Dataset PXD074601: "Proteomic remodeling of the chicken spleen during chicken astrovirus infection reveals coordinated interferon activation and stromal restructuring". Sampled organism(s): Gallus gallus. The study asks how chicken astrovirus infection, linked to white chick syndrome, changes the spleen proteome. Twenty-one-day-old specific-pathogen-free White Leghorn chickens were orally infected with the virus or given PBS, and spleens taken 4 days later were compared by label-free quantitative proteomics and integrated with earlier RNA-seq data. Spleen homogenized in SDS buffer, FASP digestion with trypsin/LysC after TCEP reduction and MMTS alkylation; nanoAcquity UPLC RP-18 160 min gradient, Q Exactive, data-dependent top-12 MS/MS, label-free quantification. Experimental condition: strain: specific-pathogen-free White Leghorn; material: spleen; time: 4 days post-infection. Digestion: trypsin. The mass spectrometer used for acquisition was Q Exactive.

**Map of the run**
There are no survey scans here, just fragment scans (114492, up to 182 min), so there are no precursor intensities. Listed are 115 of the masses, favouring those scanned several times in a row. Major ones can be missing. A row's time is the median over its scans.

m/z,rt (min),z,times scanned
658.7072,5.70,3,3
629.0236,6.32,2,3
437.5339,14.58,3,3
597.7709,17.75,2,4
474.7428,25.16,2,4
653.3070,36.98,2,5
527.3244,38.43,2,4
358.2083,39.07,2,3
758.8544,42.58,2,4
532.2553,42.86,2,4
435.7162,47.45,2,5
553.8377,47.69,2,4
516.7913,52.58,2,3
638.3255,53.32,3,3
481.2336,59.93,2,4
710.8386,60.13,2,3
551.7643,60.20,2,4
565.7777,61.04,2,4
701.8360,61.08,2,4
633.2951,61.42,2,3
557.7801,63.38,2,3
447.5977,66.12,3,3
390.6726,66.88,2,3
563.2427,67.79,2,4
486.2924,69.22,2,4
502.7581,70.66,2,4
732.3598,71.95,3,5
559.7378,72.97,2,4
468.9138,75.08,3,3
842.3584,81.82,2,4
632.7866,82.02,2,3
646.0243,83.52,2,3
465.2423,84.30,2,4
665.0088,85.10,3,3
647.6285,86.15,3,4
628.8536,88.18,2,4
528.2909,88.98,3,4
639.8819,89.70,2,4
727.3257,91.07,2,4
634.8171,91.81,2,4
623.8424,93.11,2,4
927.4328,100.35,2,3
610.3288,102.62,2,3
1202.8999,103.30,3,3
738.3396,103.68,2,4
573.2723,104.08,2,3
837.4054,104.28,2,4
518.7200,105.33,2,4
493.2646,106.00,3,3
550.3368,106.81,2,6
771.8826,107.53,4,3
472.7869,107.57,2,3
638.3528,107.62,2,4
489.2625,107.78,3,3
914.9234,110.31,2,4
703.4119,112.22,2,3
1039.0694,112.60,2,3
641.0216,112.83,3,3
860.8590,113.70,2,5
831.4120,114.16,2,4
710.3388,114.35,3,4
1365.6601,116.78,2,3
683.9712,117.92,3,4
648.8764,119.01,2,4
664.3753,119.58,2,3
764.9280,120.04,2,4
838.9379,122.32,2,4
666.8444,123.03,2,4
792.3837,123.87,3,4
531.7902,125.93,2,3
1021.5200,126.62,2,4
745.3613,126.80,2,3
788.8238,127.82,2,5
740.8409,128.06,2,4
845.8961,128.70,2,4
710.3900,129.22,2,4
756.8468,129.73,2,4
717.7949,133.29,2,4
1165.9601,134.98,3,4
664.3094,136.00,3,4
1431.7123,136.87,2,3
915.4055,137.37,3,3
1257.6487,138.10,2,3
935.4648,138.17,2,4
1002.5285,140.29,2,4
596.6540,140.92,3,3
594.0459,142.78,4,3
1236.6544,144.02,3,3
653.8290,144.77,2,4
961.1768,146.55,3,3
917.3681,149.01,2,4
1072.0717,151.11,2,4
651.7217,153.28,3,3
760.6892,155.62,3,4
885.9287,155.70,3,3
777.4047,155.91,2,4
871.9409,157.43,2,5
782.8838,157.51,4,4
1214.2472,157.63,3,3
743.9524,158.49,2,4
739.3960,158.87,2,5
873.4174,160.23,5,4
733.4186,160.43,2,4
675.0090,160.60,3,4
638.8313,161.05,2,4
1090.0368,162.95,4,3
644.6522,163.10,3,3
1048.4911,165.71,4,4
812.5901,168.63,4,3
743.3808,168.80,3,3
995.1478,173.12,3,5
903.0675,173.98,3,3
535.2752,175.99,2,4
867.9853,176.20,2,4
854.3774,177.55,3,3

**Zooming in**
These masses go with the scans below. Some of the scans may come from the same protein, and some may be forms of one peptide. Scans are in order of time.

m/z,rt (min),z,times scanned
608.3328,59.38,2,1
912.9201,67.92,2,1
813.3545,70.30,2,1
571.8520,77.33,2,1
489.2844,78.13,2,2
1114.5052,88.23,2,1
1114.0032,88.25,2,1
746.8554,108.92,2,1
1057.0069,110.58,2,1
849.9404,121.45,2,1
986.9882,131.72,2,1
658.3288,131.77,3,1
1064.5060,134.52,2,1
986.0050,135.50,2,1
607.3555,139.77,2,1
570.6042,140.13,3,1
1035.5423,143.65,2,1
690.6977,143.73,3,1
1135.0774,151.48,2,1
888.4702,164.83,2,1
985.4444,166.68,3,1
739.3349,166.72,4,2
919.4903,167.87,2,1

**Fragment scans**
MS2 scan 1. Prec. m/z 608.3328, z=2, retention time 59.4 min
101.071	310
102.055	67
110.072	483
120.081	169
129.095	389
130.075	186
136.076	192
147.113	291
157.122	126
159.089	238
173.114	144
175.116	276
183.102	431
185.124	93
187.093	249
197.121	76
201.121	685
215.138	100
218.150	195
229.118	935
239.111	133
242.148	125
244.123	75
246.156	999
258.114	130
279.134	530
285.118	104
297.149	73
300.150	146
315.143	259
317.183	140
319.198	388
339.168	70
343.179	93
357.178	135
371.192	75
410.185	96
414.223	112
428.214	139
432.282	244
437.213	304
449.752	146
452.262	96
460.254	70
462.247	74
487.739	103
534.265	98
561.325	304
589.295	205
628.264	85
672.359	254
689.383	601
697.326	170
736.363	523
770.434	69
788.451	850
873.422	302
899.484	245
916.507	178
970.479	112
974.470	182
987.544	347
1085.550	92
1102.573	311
Top hit: LDAQVQELTAK
Probability: 99%
Alternatives: none found
Peak annotations: 101.071 [immonium Q]; 102.055 [immonium E]; 147.113 [y1]; 201.121 [a2]; 215.138 [int. LT]; 218.150 [y2]; 229.118 [b2]; 319.198 [y3]; 339.168 [int. VQE-H2O]; 357.178 [int. VQE]; 371.192 [int. QEL]; 428.214 [b4]; 432.282 [y4]; 449.752 [y8-H2O++]; 561.325 [y5]; 672.359 [y6-NH3]; 689.383 [y6]; 770.434 [y7-H2O]; 788.451 [y7]; 899.484 [y8-NH3]; 916.507 [y8]; 987.544 [y9]; 1085.550 [y10-NH3]; 1102.573 [y10]

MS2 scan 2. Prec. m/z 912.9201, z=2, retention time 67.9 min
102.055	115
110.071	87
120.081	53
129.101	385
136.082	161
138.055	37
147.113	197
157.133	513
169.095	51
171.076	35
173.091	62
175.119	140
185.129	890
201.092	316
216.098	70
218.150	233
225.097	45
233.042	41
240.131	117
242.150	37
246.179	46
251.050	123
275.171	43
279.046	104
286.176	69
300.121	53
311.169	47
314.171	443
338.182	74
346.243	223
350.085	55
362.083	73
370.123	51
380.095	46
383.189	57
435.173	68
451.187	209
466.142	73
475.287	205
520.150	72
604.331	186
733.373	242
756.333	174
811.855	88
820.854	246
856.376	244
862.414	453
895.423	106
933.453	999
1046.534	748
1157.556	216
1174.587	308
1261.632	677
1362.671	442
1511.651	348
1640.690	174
Top hit: IAEC[+45.9877]TSQLAEEEEKAK
Probability: 99%
Alternatives: none found
Peak annotations: 102.055 [immonium E]; 129.101 [y1-H2O]; 147.113 [y1]; 157.133 [a2]; 185.129 [b2]; 216.098 [int. SQ]; 218.150 [y2]; 233.042 [int. C[+45.9877]T-H2O]; 242.150 [int. QL]; 251.050 [int. C[+45.9877]T]; 279.046 [int. EC[+45.9877]]; 286.176 [a3]; 314.171 [b3]; 346.243 [y3]; 350.085 [int. AEC[+45.9877]]; 362.083 [int. EC[+45.9877]T-H2O]; 380.095 [int. EC[+45.9877]T]; 466.142 [int. C[+45.9877]TSQ]; 475.287 [y4]; 604.331 [y5]; 733.373 [y6]; 756.333 [y13++]; 811.855 [y14-H2O++]; 820.854 [y14++]; 856.376 [y15++]; 862.414 [y7]; 933.453 [y8]; 1046.534 [y9]; 1157.556 [y10-NH3]; 1174.587 [y10]; 1261.632 [y11]; 1362.671 [y12]; 1511.651 [y13]; 1640.690 [y14]

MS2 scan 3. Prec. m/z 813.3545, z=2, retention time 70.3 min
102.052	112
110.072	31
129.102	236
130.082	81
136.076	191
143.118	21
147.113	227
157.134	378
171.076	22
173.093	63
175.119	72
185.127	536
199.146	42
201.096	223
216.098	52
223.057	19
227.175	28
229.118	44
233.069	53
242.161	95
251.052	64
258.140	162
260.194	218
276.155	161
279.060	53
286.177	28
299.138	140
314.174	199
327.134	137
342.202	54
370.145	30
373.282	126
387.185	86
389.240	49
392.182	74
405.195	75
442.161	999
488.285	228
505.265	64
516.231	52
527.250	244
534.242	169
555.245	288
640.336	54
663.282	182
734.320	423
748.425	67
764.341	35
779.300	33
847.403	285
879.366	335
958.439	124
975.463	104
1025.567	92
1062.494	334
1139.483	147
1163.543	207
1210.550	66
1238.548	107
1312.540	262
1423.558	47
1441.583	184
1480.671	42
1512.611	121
Compared with scan 2, this peptide measures about 199.13 Da lighter. The peaks in common include scan 2's b2, b3 and y1. Shifted by that mass: scan 2's y4 to 276.155 (y2 here), y5 to 405.195 (y3 here), y6 to 534.242 (y4 here), y7 to 663.282 (y5 here), y8 to 734.320 (y6 here).
Top hit: IAEC[+45.9877]TSQLAEEEEK
Probability: 99%
Alternatives: none found
Peak annotations: 129.102 [y1-H2O]; 147.113 [y1]; 157.134 [a2]; 185.127 [b2]; 216.098 [int. SQ]; 223.057 [int. C[+45.9877]T-CO]; 251.052 [int. C[+45.9877]T]; 276.155 [y2]; 286.177 [a3]; 314.174 [b3]; 387.185 [y3-H2O]; 405.195 [y3]; 516.231 [y4-H2O]; 534.242 [y4]; 663.282 [y5]; 734.320 [y6]; 779.300 [b7]; 847.403 [y7]; 958.439 [y8-NH3]; 975.463 [y8]; 1062.494 [y9]; 1163.543 [y10]; 1312.540 [y11]; 1423.558 [y12-H2O]; 1441.583 [y12]; 1512.611 [y13]

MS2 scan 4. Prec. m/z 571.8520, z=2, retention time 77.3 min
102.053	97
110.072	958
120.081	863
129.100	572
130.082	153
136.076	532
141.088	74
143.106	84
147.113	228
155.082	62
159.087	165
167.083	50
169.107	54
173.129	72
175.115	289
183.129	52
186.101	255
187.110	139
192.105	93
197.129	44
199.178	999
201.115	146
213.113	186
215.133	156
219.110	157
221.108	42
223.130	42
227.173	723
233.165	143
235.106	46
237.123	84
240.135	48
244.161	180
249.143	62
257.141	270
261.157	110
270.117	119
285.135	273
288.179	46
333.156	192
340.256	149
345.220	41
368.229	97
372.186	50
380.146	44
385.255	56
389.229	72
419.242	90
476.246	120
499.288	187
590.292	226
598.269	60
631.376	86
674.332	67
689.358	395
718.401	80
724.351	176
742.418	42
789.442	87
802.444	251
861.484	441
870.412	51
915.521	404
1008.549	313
Top hit: LILLVNSQNK picked at isotope +1
Probability: 99%
Alternatives: none found
Peak annotations: 147.113 [y1]; 199.178 [a2]; 227.173 [b2]; 261.157 [y2]; 340.256 [b3]; 372.186 [y3-NH3]; 476.246 [y4]; 590.292 [y5]; 689.358 [y6]; 802.444 [y7]; 915.521 [y8]

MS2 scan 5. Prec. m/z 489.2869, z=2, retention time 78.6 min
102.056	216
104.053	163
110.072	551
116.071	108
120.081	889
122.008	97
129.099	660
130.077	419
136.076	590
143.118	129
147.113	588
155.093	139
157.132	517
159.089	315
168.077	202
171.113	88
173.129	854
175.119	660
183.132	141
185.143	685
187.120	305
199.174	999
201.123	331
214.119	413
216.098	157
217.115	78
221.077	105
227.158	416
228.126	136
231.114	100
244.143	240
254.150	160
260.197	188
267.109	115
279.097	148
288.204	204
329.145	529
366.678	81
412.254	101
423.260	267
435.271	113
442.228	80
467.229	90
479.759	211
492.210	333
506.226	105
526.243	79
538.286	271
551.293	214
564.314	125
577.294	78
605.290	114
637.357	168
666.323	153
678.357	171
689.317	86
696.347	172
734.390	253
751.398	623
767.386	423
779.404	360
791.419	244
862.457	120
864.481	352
Top hit: ILNVDYIK
Probability: 99%
Alternatives: none found
Peak annotations: 136.076 [immonium Y]; 147.113 [y1]; 260.197 [y2]; 423.260 [y3]; 538.286 [y4]; 637.357 [y5]; 751.398 [y6]; 864.481 [y7]

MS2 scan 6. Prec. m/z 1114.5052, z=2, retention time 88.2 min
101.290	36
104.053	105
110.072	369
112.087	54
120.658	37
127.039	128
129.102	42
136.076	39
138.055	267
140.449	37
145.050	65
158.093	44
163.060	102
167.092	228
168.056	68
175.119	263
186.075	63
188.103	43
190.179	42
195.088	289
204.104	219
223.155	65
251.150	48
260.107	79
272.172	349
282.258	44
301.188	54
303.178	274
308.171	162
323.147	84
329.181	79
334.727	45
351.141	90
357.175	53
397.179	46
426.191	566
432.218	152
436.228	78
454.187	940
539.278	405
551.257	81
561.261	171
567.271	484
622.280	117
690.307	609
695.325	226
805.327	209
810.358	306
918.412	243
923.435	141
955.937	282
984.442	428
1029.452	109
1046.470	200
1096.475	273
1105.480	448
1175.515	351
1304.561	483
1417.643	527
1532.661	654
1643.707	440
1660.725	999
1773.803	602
Top hit: MQGHIQDLEEQLDEEEGAR picked at isotope +1
Probability: 99%
Alternatives: none found
Peak annotations: 104.053 [immonium M]; 110.072 [immonium H]; 112.087 [immonium R-NH3]; 158.093 [y1-NH3]; 167.092 [int. GH-CO]; 175.119 [y1]; 195.088 [int. GH]; 223.155 [int. HI-CO]; 251.150 [int. HI]; 260.107 [b2]; 303.178 [y3]; 308.171 [int. GHI]; 323.147 [int. QGH]; 357.175 [int. IQD]; 426.191 [a4]; 432.218 [y4]; 436.228 [int. QGHI]; 454.187 [b4]; 539.278 [a5]; 561.261 [y5]; 567.271 [b5]; 690.307 [y6]; 695.325 [b6]; 805.327 [y7]; 810.358 [b7]; 918.412 [y8]; 923.435 [b8]; 955.937 [y16++]; 984.442 [y17++]; 1029.452 [y9-NH3]; 1046.470 [y9]; 1105.480 [precursor-NH3++]; 1175.515 [y10]; 1304.561 [y11]; 1417.643 [y12]; 1532.661 [y13]; 1643.707 [y14-NH3]; 1660.725 [y14]; 1773.803 [y15]

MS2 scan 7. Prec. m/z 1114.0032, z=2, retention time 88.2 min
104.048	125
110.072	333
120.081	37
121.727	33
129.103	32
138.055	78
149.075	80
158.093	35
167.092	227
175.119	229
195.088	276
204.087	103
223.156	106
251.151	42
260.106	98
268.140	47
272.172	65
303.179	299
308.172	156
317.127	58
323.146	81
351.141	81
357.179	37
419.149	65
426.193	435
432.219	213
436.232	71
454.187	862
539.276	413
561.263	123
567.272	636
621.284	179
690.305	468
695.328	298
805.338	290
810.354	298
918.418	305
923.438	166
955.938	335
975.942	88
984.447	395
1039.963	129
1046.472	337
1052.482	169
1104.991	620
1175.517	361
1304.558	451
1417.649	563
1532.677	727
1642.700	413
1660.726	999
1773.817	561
Top hit: MQGHIQDLEEQLDEEEGAR
Probability: 99%
Alternatives: none found
Peak annotations: 110.072 [immonium H]; 158.093 [y1-NH3]; 167.092 [int. GH-CO]; 175.119 [y1]; 195.088 [int. GH]; 223.156 [int. HI-CO]; 251.151 [int. HI]; 260.106 [b2]; 303.179 [y3]; 308.172 [int. GHI]; 317.127 [b3]; 323.146 [int. QGH]; 357.179 [int. IQD]; 426.193 [a4]; 432.219 [y4]; 436.232 [int. QGHI]; 454.187 [b4]; 539.276 [a5]; 561.263 [y5]; 567.272 [b5]; 690.305 [y6]; 695.328 [b6]; 805.338 [y7]; 810.354 [b7]; 918.418 [y8]; 923.438 [b8]; 955.938 [y16++]; 975.942 [y17-NH3++]; 984.447 [y17++]; 1039.963 [y18-NH3++]; 1046.472 [y9]; 1052.482 [b9]; 1104.991 [precursor-H2O++]; 1175.517 [y10]; 1304.558 [y11]; 1417.649 [y12]; 1532.677 [y13]; 1642.700 [y14-H2O]; 1660.726 [y14]; 1773.817 [y15]

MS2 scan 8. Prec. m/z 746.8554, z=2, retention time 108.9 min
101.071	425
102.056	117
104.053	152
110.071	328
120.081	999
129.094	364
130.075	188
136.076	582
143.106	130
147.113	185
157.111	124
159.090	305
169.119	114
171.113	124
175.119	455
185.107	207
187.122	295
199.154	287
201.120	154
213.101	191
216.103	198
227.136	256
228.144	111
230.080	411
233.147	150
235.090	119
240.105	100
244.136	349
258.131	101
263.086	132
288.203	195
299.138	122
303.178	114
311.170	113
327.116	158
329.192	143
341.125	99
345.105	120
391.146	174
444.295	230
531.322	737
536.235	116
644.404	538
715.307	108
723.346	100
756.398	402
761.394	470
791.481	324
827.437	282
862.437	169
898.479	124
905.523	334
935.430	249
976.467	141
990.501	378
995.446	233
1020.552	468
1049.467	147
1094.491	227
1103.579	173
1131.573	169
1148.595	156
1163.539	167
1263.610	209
Top hit: NDDQDNFISGVLR
Probability: 99%
Alternatives: none found
Peak annotations: 101.071 [immonium Q]; 120.081 [immonium F]; 175.119 [y1]; 230.080 [b2]; 288.203 [y2]; 345.105 [b3]; 444.295 [y4]; 531.322 [y5]; 644.404 [y6]; 791.481 [y7]; 905.523 [y8]; 1020.552 [y9]; 1131.573 [y10-NH3]; 1148.595 [y10]

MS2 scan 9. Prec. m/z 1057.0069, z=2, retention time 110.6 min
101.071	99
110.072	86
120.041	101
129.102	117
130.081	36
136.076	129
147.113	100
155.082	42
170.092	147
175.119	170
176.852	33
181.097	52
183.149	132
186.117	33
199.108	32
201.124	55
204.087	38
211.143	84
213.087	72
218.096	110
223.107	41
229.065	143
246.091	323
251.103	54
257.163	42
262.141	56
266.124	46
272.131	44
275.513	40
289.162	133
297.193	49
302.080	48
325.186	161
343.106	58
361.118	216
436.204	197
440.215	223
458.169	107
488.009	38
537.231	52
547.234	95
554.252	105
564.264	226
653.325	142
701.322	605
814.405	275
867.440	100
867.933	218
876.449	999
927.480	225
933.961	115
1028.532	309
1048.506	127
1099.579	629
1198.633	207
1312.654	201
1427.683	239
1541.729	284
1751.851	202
Top hit: NMDPLNDNVATLLHQSSDK picked at isotope +1
Probability: 99%
Alternatives: none found
Peak annotations: 101.071 [immonium Q]; 110.072 [immonium H]; 129.102 [y1-H2O]; 147.113 [y1]; 183.149 [int. PL-CO]; 211.143 [int. PL]; 213.087 [int. DP]; 218.096 [a2]; 229.065 [b2-NH3]; 246.091 [b2]; 262.141 [y2]; 266.124 [int. HQ]; 325.186 [int. PLN]; 343.106 [b3-H2O]; 361.118 [b3]; 436.204 [y4]; 440.215 [int. DPLN]; 458.169 [b4]; 547.234 [y5-NH3]; 564.264 [y5]; 653.325 [int. PLNDNV]; 701.322 [y6]; 814.405 [y7]; 867.440 [y16-H2O++]; 867.933 [y16-NH3++]; 876.449 [y16++]; 927.480 [y8]; 933.961 [y17++]; 1028.532 [y9]; 1099.579 [y10]; 1198.633 [y11]

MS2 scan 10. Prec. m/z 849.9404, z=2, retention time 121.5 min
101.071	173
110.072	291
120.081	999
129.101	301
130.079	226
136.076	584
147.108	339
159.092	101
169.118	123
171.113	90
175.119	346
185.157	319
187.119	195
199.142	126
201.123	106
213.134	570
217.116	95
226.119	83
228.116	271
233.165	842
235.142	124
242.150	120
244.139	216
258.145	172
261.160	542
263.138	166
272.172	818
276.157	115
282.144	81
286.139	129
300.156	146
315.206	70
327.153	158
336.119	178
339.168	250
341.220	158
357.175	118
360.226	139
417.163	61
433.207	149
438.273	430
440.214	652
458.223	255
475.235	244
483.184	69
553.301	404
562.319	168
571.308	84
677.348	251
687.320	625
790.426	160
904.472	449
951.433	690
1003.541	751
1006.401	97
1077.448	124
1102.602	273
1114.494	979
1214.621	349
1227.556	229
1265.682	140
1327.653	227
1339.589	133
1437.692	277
Top hit: FLGDYVVNLDSSQLK picked at isotope +1
Probability: 99%
Alternatives: none found
Peak annotations: 101.071 [immonium Q]; 120.081 [immonium F]; 129.101 [y1-H2O]; 136.076 [immonium Y]; 233.165 [a2]; 261.160 [b2]; 286.139 [int. LGD]; 336.119 [int. GDY]; 433.207 [b4]; 562.319 [y5]; 677.348 [y6]; 790.426 [y7]; 904.472 [y8]; 1003.541 [y9]; 1102.602 [y10]; 1265.682 [y11]

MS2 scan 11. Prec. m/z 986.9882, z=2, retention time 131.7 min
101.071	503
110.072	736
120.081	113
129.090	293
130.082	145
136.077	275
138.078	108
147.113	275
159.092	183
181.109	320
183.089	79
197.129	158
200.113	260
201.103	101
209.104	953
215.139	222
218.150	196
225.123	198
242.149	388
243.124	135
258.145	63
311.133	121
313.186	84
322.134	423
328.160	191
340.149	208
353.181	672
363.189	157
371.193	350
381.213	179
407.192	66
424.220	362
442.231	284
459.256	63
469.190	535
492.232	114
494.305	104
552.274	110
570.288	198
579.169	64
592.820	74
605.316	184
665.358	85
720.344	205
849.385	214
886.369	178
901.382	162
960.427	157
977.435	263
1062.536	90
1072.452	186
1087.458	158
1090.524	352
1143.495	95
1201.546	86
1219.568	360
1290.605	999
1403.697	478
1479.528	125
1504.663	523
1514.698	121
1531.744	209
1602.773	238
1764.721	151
Top hit: ELQAQIAELQEDLESEK
Probability: 99%
Alternatives: none found
Peak annotations: 101.071 [immonium Q]; 147.113 [y1]; 215.139 [a2]; 225.123 [b2-H2O]; 242.149 [int. LQ]; 258.145 [y2-H2O]; 313.186 [int. LQA]; 328.160 [int. QAQ]; 353.181 [b3-H2O]; 363.189 [y3]; 371.193 [b3]; 424.220 [b4-H2O]; 442.231 [b4]; 492.232 [y4]; 552.274 [b5-H2O]; 570.288 [b5]; 605.316 [y5]; 665.358 [b6-H2O]; 720.344 [y6]; 849.385 [y7]; 960.427 [y8-NH3]; 977.435 [y8]; 1090.524 [y9]; 1201.546 [y10-H2O]; 1219.568 [y10]; 1290.605 [y11]; 1403.697 [y12]; 1514.698 [y13-NH3]; 1531.744 [y13]; 1602.773 [y14]

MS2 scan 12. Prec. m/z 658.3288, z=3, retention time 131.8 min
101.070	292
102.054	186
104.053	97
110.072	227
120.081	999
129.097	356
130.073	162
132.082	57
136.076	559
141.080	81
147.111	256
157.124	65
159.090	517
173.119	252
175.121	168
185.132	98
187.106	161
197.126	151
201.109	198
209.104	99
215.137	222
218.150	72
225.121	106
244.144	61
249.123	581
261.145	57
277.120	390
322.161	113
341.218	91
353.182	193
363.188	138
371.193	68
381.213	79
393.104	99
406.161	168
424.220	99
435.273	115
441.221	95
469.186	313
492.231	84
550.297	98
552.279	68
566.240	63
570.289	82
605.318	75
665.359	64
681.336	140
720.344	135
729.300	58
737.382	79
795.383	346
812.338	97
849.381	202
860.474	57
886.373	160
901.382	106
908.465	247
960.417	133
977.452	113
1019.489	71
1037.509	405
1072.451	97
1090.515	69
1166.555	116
The same neutral mass as scan 11, in a different charge state and at about the same time. The peaks in common include that scan's y1, y3, y4, y5, y6, y7, y8 and y9.
Top hit: ELQAQIAELQEDLESEK
Probability: 99%
Alternatives: none found
Peak annotations: 101.070 [immonium Q]; 102.054 [a1]; 147.111 [y1]; 215.137 [a2]; 225.121 [b2-H2O]; 353.182 [b3-H2O]; 363.188 [y3]; 371.193 [b3]; 424.220 [b4-H2O]; 492.231 [y4]; 552.279 [b5-H2O]; 570.289 [b5]; 605.318 [y5]; 665.359 [b6-H2O]; 720.344 [y6]; 737.382 [b7-NH3]; 849.381 [y7]; 960.417 [y8-NH3]; 977.452 [y8]; 1090.515 [y9]
Probable co-eluting peptide: FEELNMDLFR/2 at m/z 657.31, with 175.121 [y1]; 277.120 [b2]; 406.161 [b3]; 435.273 [y3]; 550.297 [y4]; 681.336 [y5]; 795.383 [y6]; 908.465 [y7]; 1037.509 [y8]; 1166.555 [y9]

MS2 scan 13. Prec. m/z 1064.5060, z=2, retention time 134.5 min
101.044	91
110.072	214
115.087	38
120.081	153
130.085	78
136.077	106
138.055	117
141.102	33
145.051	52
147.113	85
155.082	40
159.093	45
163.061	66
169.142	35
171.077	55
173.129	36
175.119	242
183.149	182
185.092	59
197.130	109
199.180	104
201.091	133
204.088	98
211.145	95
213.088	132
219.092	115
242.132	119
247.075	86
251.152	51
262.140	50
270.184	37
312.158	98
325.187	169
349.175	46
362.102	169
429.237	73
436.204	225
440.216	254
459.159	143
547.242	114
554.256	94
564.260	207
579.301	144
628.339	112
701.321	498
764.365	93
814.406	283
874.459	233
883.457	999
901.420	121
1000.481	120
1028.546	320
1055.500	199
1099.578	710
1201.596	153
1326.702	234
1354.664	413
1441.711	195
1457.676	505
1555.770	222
Top hit: NM[+15.9949]DPLNDNVATLLHQSSDK
Probability: 98%
Alternatives: none found
Peak annotations: 110.072 [immonium H]; 130.085 [y1-NH3]; 147.113 [y1]; 262.140 [y2]; 325.187 [int. PLN]; 349.175 [y3]; 436.204 [y4]; 440.216 [int. DPLN]; 547.242 [y5-NH3]; 554.256 [int. PLNDN]; 564.260 [y5]; 701.321 [y6]; 814.406 [y7]; 1028.546 [y9]; 1055.500 [precursor-H2O++]; 1099.578 [y10]

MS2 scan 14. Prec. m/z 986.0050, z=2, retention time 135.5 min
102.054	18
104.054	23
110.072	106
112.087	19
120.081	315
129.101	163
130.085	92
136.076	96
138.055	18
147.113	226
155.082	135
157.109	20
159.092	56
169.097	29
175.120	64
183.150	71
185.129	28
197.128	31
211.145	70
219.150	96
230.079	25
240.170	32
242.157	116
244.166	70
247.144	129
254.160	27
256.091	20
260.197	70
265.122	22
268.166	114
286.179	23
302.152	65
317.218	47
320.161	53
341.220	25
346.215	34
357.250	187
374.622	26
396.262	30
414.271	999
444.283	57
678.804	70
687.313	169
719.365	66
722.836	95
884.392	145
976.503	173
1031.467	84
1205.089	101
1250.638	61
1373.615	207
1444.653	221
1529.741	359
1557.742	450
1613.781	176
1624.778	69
Top hit: RPPSEMADFLNDAIPGLK
Probability: 99%
Alternatives: none found
Peak annotations: 102.054 [immonium E]; 104.054 [immonium M]; 112.087 [immonium R-NH3]; 120.081 [immonium F]; 129.101 [y1-H2O]; 130.085 [y1-NH3]; 147.113 [y1]; 155.082 [int. PG]; 183.150 [int. IP-CO]; 185.129 [int. AI]; 211.145 [int. IP]; 230.079 [int. ND]; 254.160 [b2]; 260.197 [y2]; 268.166 [int. IPG]; 317.218 [y3]; 396.262 [y4-H2O]; 414.271 [y4]; 678.804 [b12-NH3++]; 687.313 [b12++]; 722.836 [b13++]; 884.392 [b8]; 1031.467 [b9]; 1373.615 [b12]; 1444.653 [b13]; 1529.741 [a14]; 1557.742 [b14]

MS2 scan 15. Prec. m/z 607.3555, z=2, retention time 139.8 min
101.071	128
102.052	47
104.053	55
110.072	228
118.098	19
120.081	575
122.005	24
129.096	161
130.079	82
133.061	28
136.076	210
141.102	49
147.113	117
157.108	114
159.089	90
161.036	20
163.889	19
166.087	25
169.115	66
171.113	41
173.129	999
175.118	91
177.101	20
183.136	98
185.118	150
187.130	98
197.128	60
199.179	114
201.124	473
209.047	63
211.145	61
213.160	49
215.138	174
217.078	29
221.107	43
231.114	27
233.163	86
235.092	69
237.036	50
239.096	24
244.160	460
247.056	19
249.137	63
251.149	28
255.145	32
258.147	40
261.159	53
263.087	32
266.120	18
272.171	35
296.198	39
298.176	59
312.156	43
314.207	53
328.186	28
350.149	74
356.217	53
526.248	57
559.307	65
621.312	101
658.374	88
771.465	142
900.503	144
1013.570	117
Top hit: SILELVDSIPK
Probability: 99%
Alternatives: none found
Peak annotations: 147.113 [y1]; 173.129 [a2]; 201.124 [b2]; 296.198 [b3-H2O]; 298.176 [int. SIP]; 314.207 [b3]; 328.186 [int. LVD]; 356.217 [int. ILE]; 559.307 [y5]; 658.374 [y6]; 771.465 [y7]; 900.503 [y8]

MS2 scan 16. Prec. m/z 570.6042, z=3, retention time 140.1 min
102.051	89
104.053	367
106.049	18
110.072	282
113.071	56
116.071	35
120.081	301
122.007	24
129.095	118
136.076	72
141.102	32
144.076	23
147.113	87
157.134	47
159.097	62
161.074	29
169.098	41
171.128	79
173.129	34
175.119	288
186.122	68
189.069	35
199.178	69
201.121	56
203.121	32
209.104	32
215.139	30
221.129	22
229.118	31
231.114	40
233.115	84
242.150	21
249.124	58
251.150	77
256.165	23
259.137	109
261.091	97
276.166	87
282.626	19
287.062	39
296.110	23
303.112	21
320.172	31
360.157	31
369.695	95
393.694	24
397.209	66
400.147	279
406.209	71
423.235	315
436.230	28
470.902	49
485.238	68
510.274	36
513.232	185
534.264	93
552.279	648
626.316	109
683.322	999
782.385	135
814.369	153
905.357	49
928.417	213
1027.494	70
Top hit: LC[+45.9877]HLLGMNVMEFTR
Probability: 99%
Alternatives: none found
Peak annotations: 104.053 [immonium M]; 110.072 [immonium H]; 120.081 [immonium F]; 161.074 [int. GM-CO]; 175.119 [y1]; 189.069 [int. GM]; 221.129 [int. FT-CO]; 231.114 [int. FT-H2O]; 249.124 [int. FT]; 251.150 [int. HL]; 259.137 [y2-NH3]; 261.091 [int. ME]; 276.166 [y2]; 287.062 [int. C[+45.9877]H]; 303.112 [int. GMN]; 360.157 [int. VME]; 400.147 [b3]; 406.209 [y3-NH3]; 423.235 [y3]; 485.238 [a4]; 513.232 [b4]; 534.264 [y4-H2O]; 552.279 [y4]; 626.316 [b5]; 683.322 [y5]; 782.385 [y6]; 814.369 [b7]; 928.417 [b8]; 1027.494 [b9]

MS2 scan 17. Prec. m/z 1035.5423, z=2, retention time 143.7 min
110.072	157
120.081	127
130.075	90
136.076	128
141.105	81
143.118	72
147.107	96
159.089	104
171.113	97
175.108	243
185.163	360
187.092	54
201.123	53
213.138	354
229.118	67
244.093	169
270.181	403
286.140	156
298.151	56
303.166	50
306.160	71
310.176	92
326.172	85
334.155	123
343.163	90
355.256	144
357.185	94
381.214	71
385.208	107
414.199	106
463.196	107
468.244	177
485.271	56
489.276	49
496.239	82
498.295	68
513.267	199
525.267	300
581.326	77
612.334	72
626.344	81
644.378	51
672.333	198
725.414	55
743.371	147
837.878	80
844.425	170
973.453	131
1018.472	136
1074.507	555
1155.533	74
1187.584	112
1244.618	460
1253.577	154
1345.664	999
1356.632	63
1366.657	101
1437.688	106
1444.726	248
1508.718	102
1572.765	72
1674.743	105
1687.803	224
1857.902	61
Top hit: IVGLDQVTGITETAFGSAYK
Probability: 99%
Alternatives: none found
Peak annotations: 120.081 [immonium F]; 136.076 [immonium Y]; 143.118 [int. GL-CO]; 171.113 [int. GL]; 185.163 [a2]; 201.123 [int. VT]; 229.118 [int. LD]; 244.093 [int. DQ]; 270.181 [b3]; 286.140 [int. GLD]; 310.176 [y2]; 343.163 [int. DQV]; 381.214 [y3]; 385.208 [int. VGLD]; 414.199 [int. GLDQ]; 468.244 [y4]; 498.295 [b5]; 525.267 [y5]; 626.344 [b6]; 672.333 [y6]; 725.414 [b7]; 743.371 [y7]; 844.425 [y8]; 973.453 [y9]; 1074.507 [y10]; 1187.584 [y11]; 1244.618 [y12]; 1345.664 [y13]; 1444.726 [y14]; 1572.765 [y15]; 1687.803 [y16]; 1857.902 [y18]

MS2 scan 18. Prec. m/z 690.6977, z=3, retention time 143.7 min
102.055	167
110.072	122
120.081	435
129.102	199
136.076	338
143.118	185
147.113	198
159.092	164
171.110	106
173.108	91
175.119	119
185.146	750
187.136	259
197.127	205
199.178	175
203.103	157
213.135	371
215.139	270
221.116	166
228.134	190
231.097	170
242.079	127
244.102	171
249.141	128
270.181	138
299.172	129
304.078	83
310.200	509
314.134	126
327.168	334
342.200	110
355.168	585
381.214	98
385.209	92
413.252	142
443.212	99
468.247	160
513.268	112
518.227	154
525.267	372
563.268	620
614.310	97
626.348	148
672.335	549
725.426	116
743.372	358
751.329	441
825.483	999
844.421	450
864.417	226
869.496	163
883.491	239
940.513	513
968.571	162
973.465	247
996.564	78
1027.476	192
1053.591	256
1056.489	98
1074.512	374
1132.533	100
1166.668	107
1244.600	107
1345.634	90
Same neutral mass as scan 17, in a different charge state and at about the same time. Recurring here: that scan's y3, y4, y5, y6, y7, y8, y9 and y10.
Top hit: IVGLDQVTGITETAFGSAYK
Probability: 99%
Alternatives: none found
Peak annotations: 102.055 [immonium E]; 120.081 [immonium F]; 129.102 [y1-H2O]; 136.076 [immonium Y]; 147.113 [y1]; 270.181 [b3]; 381.214 [y3]; 385.209 [int. VGLD]; 468.247 [y4]; 525.267 [y5]; 626.348 [b6]; 672.335 [y6]; 725.426 [b7]; 743.372 [y7]; 844.421 [y8]; 883.491 [b9]; 973.465 [y9]; 996.564 [b10]; 1074.512 [y10]

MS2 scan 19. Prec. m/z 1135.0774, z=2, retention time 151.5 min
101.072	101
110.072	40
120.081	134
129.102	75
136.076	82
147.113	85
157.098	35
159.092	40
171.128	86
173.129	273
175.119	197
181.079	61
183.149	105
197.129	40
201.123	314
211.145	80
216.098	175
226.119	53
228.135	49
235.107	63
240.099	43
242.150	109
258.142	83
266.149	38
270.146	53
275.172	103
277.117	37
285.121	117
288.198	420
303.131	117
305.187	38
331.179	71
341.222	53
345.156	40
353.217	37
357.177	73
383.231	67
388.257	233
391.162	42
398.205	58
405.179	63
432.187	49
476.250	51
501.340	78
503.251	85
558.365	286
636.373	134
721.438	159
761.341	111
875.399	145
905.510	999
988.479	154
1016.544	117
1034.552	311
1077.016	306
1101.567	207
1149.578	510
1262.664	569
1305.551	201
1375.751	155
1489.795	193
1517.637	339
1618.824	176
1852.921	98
Top hit: SLSQSFENLLDEPSYGLLQK picked at isotope +1
Probability: 99%
Alternatives: none found
Peak annotations: 101.072 [immonium Q]; 120.081 [immonium F]; 129.102 [y1-H2O]; 136.076 [immonium Y]; 147.113 [y1]; 173.129 [a2]; 201.123 [b2]; 216.098 [int. SQ]; 228.135 [int. NL]; 235.107 [int. SF]; 242.150 [int. LQ]; 258.142 [y2-NH3]; 270.146 [b3-H2O]; 275.172 [y2]; 277.117 [int. FE]; 285.121 [int. SQS-H2O]; 303.131 [int. SQS]; 341.222 [int. NLL]; 357.177 [int. ENL]; 388.257 [y3]; 391.162 [int. FEN]; 398.205 [b4-H2O]; 405.179 [int. PSYG]; 501.340 [y4]; 503.251 [b5]; 558.365 [y5]; 761.341 [b7-H2O]; 875.399 [b8-H2O]; 905.510 [y8]; 988.479 [b9-H2O]; 1016.544 [y9-H2O]; 1034.552 [y9]; 1101.567 [b10-H2O]; 1149.578 [y10]; 1262.664 [y11]; 1375.751 [y12]; 1489.795 [y13]; 1618.824 [y14]; 1852.921 [y16]

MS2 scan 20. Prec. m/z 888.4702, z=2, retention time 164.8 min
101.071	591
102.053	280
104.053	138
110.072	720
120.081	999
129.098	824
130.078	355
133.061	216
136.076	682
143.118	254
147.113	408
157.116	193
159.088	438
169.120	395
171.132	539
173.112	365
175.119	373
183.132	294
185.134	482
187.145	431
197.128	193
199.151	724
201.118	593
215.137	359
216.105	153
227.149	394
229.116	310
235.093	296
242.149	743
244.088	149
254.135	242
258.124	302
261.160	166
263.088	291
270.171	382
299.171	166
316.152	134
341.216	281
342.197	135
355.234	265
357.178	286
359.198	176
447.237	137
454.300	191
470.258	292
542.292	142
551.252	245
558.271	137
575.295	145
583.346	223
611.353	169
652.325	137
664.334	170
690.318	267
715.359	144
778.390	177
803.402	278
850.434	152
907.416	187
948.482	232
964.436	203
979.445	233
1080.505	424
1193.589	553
Top hit: LDLQLLNYLDQNWK
Probability: 99%
Alternatives: none found
Peak annotations: 101.071 [immonium Q]; 136.076 [immonium Y]; 147.113 [y1]; 229.116 [b2]; 342.197 [b3]; 447.237 [y3]; 470.258 [b4]; 558.271 [y4-NH3]; 575.295 [y4]; 583.346 [b5]; 690.318 [y5]; 803.402 [y6]; 1080.505 [y8]; 1193.589 [y9]

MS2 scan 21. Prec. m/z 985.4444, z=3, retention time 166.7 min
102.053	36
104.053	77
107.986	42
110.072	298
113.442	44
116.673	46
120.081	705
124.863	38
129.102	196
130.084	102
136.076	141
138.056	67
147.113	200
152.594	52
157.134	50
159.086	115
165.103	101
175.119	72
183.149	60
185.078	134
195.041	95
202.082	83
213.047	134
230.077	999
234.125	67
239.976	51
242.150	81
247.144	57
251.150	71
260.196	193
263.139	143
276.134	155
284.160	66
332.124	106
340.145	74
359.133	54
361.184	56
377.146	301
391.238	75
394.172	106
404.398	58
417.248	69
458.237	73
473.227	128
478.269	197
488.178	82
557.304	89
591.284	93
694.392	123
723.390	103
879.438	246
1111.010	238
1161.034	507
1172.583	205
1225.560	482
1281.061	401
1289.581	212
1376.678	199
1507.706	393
Top hit: DNFQETMEAMHIMGFSHDEILSMLK
Probability: 99%
Alternatives: none found
Peak annotations: 104.053 [immonium M]; 110.072 [immonium H]; 120.081 [immonium F]; 129.102 [y1-H2O]; 147.113 [y1]; 202.082 [a2]; 213.047 [b2-NH3]; 230.077 [b2]; 251.150 [int. HI]; 260.196 [y2]; 276.134 [int. FQ]; 332.124 [int. MEA]; 340.145 [int. AMH]; 359.133 [b3-H2O]; 377.146 [b3]; 391.238 [y3]; 417.248 [y7++]; 478.269 [y4]; 488.178 [b4-NH3]; 879.438 [y15++]; 1161.034 [y20++]; 1172.583 [y10]; 1225.560 [y21++]; 1281.061 [y22-NH3++]; 1289.581 [y22++]; 1376.678 [y12]; 1507.706 [y13]

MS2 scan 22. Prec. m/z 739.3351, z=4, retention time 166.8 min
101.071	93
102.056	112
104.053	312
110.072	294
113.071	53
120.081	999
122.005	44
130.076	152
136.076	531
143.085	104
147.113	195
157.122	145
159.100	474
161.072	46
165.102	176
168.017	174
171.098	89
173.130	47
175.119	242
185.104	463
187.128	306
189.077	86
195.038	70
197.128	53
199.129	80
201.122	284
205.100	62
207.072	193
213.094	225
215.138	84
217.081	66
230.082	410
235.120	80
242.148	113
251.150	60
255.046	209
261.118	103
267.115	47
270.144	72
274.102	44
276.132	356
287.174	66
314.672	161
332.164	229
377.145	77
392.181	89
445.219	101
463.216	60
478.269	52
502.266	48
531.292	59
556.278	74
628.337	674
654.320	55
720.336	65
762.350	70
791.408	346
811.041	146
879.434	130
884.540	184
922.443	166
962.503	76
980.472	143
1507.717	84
The same neutral mass as scan 21, at another charge and at about the same time. The peaks in common include that scan's b2, b3, y1, y4, y13 and y15++.
Top hit: DNFQETMEAMHIMGFSHDEILSMLK
Probability: 90%
Alternatives: none found
Peak annotations: 101.071 [immonium Q]; 102.056 [immonium E]; 104.053 [immonium M]; 110.072 [immonium H]; 120.081 [immonium F]; 147.113 [y1]; 230.082 [b2]; 287.174 [y5-H2O++]; 332.164 [int. LSM]; 377.145 [b3]; 478.269 [y4]; 879.434 [y15++]; 980.472 [y17++]; 1507.717 [y13]

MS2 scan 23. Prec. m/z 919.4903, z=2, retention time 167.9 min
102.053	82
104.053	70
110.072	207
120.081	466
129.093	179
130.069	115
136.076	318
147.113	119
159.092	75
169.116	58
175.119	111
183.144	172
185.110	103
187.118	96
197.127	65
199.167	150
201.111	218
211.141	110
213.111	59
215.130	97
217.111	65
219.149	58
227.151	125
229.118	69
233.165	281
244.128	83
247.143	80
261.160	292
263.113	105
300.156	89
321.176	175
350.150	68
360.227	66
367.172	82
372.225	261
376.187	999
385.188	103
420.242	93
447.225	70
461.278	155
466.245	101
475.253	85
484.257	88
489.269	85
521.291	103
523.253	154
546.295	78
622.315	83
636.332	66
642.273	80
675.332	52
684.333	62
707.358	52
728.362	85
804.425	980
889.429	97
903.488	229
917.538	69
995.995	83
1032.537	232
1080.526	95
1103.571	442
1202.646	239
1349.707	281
Top hit: IFDIFVAEVPWTVSSK
Probability: 99%
Alternatives: none found
Peak annotations: 102.053 [immonium E]; 120.081 [immonium F]; 147.113 [y1]; 159.092 [immonium W]; 197.127 [int. VP]; 219.149 [int. FV-CO]; 229.118 [int. DI]; 233.165 [a2]; 247.143 [int. FV]; 261.160 [b2]; 300.156 [int. VAE]; 321.176 [y3]; 360.227 [int. IFV]; 376.187 [b3]; 385.188 [int. PWT]; 420.242 [y4]; 447.225 [int. FVAE]; 461.278 [a4]; 475.253 [int. DIFV]; 484.257 [int. VPWT]; 489.269 [b4]; 521.291 [y5]; 523.253 [int. FDIF]; 636.332 [b5]; 707.358 [y6]; 804.425 [y7]; 903.488 [y8]; 1032.537 [y9]; 1103.571 [y10]; 1202.646 [y11]; 1349.707 [y12]

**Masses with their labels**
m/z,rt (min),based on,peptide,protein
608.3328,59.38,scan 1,LDAQVQELTAK,Nonmuscle myosin heavy chain (Q02015)
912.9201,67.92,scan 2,IAEC[+45.9877]TSQLAEEEEKAK,Nonmuscle myosin heavy chain (Q02015)
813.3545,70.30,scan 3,IAEC[+45.9877]TSQLAEEEEK,Nonmuscle myosin heavy chain (Q02015)
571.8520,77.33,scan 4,LILLVNSQNK picked at isotope +1,TBC1D15
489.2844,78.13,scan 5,ILNVDYIK,TBC1D15
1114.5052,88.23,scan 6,MQGHIQDLEEQLDEEEGAR picked at isotope +1,Nonmuscle myosin heavy chain (Q02015)
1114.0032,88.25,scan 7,MQGHIQDLEEQLDEEEGAR,Nonmuscle myosin heavy chain (Q02015)
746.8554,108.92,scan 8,NDDQDNFISGVLR,TBC1D15
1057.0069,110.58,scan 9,NMDPLNDNVATLLHQSSDK picked at isotope +1,Nonmuscle myosin heavy chain (Q02015)
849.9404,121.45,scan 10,FLGDYVVNLDSSQLK picked at isotope +1,VPS13A
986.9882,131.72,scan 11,ELQAQIAELQEDLESEK,Nonmuscle myosin heavy chain (Q02015)
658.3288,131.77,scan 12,ELQAQIAELQEDLESEK,Nonmuscle myosin heavy chain (Q02015)
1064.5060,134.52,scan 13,NM[+15.9949]DPLNDNVATLLHQSSDK,Nonmuscle myosin heavy chain (Q02015)
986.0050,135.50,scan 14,RPPSEMADFLNDAIPGLK,TBC1D15
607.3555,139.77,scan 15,SILELVDSIPK,VPS13A
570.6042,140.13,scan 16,LC[+45.9877]HLLGMNVMEFTR,Nonmuscle myosin heavy chain (Q02015)
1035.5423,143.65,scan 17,IVGLDQVTGITETAFGSAYK,Nonmuscle myosin heavy chain (Q02015)
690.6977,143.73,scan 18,IVGLDQVTGITETAFGSAYK,Nonmuscle myosin heavy chain (Q02015)
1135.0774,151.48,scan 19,SLSQSFENLLDEPSYGLLQK picked at isotope +1,TBC1D15
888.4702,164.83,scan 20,LDLQLLNYLDQNWK,VPS13A
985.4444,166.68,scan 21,DNFQETMEAMHIMGFSHDEILSMLK,Nonmuscle myosin heavy chain (Q02015)
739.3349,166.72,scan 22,DNFQETMEAMHIMGFSHDEILSMLK,Nonmuscle myosin heavy chain (Q02015)
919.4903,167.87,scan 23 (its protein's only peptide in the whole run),IFDIFVAEVPWTVSSK,SLIRP (rests on one peptide)

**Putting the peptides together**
- Scans 1, 2, 3, 6, 7, 9, 11, 12, 13, 16, 17, 18, 21 and 22: 9 peptides of Nonmuscle myosin heavy chain (Q02015). These scans cover residues 324-348, 381-394, 595-613, 646-665, 969-987, 1029-1044, 1136-1152 and 1278-1288 of its 1997 residues.
- Scans 4, 5, 8, 14 and 19: 5 peptides of TBC1 domain family member 15 (TBC1D15, A0A8V0YAM9). These scans cover residues 63-75, 227-256, 290-307 and 351-358 of its 705 residues.
- Scans 10, 15 and 20: 3 peptides of Vacuolar protein sorting 13 homolog A (VPS13A, A0A8V0YYF0). These scans cover residues 14-28, 805-815 and 2186-2199 of its 3209 residues.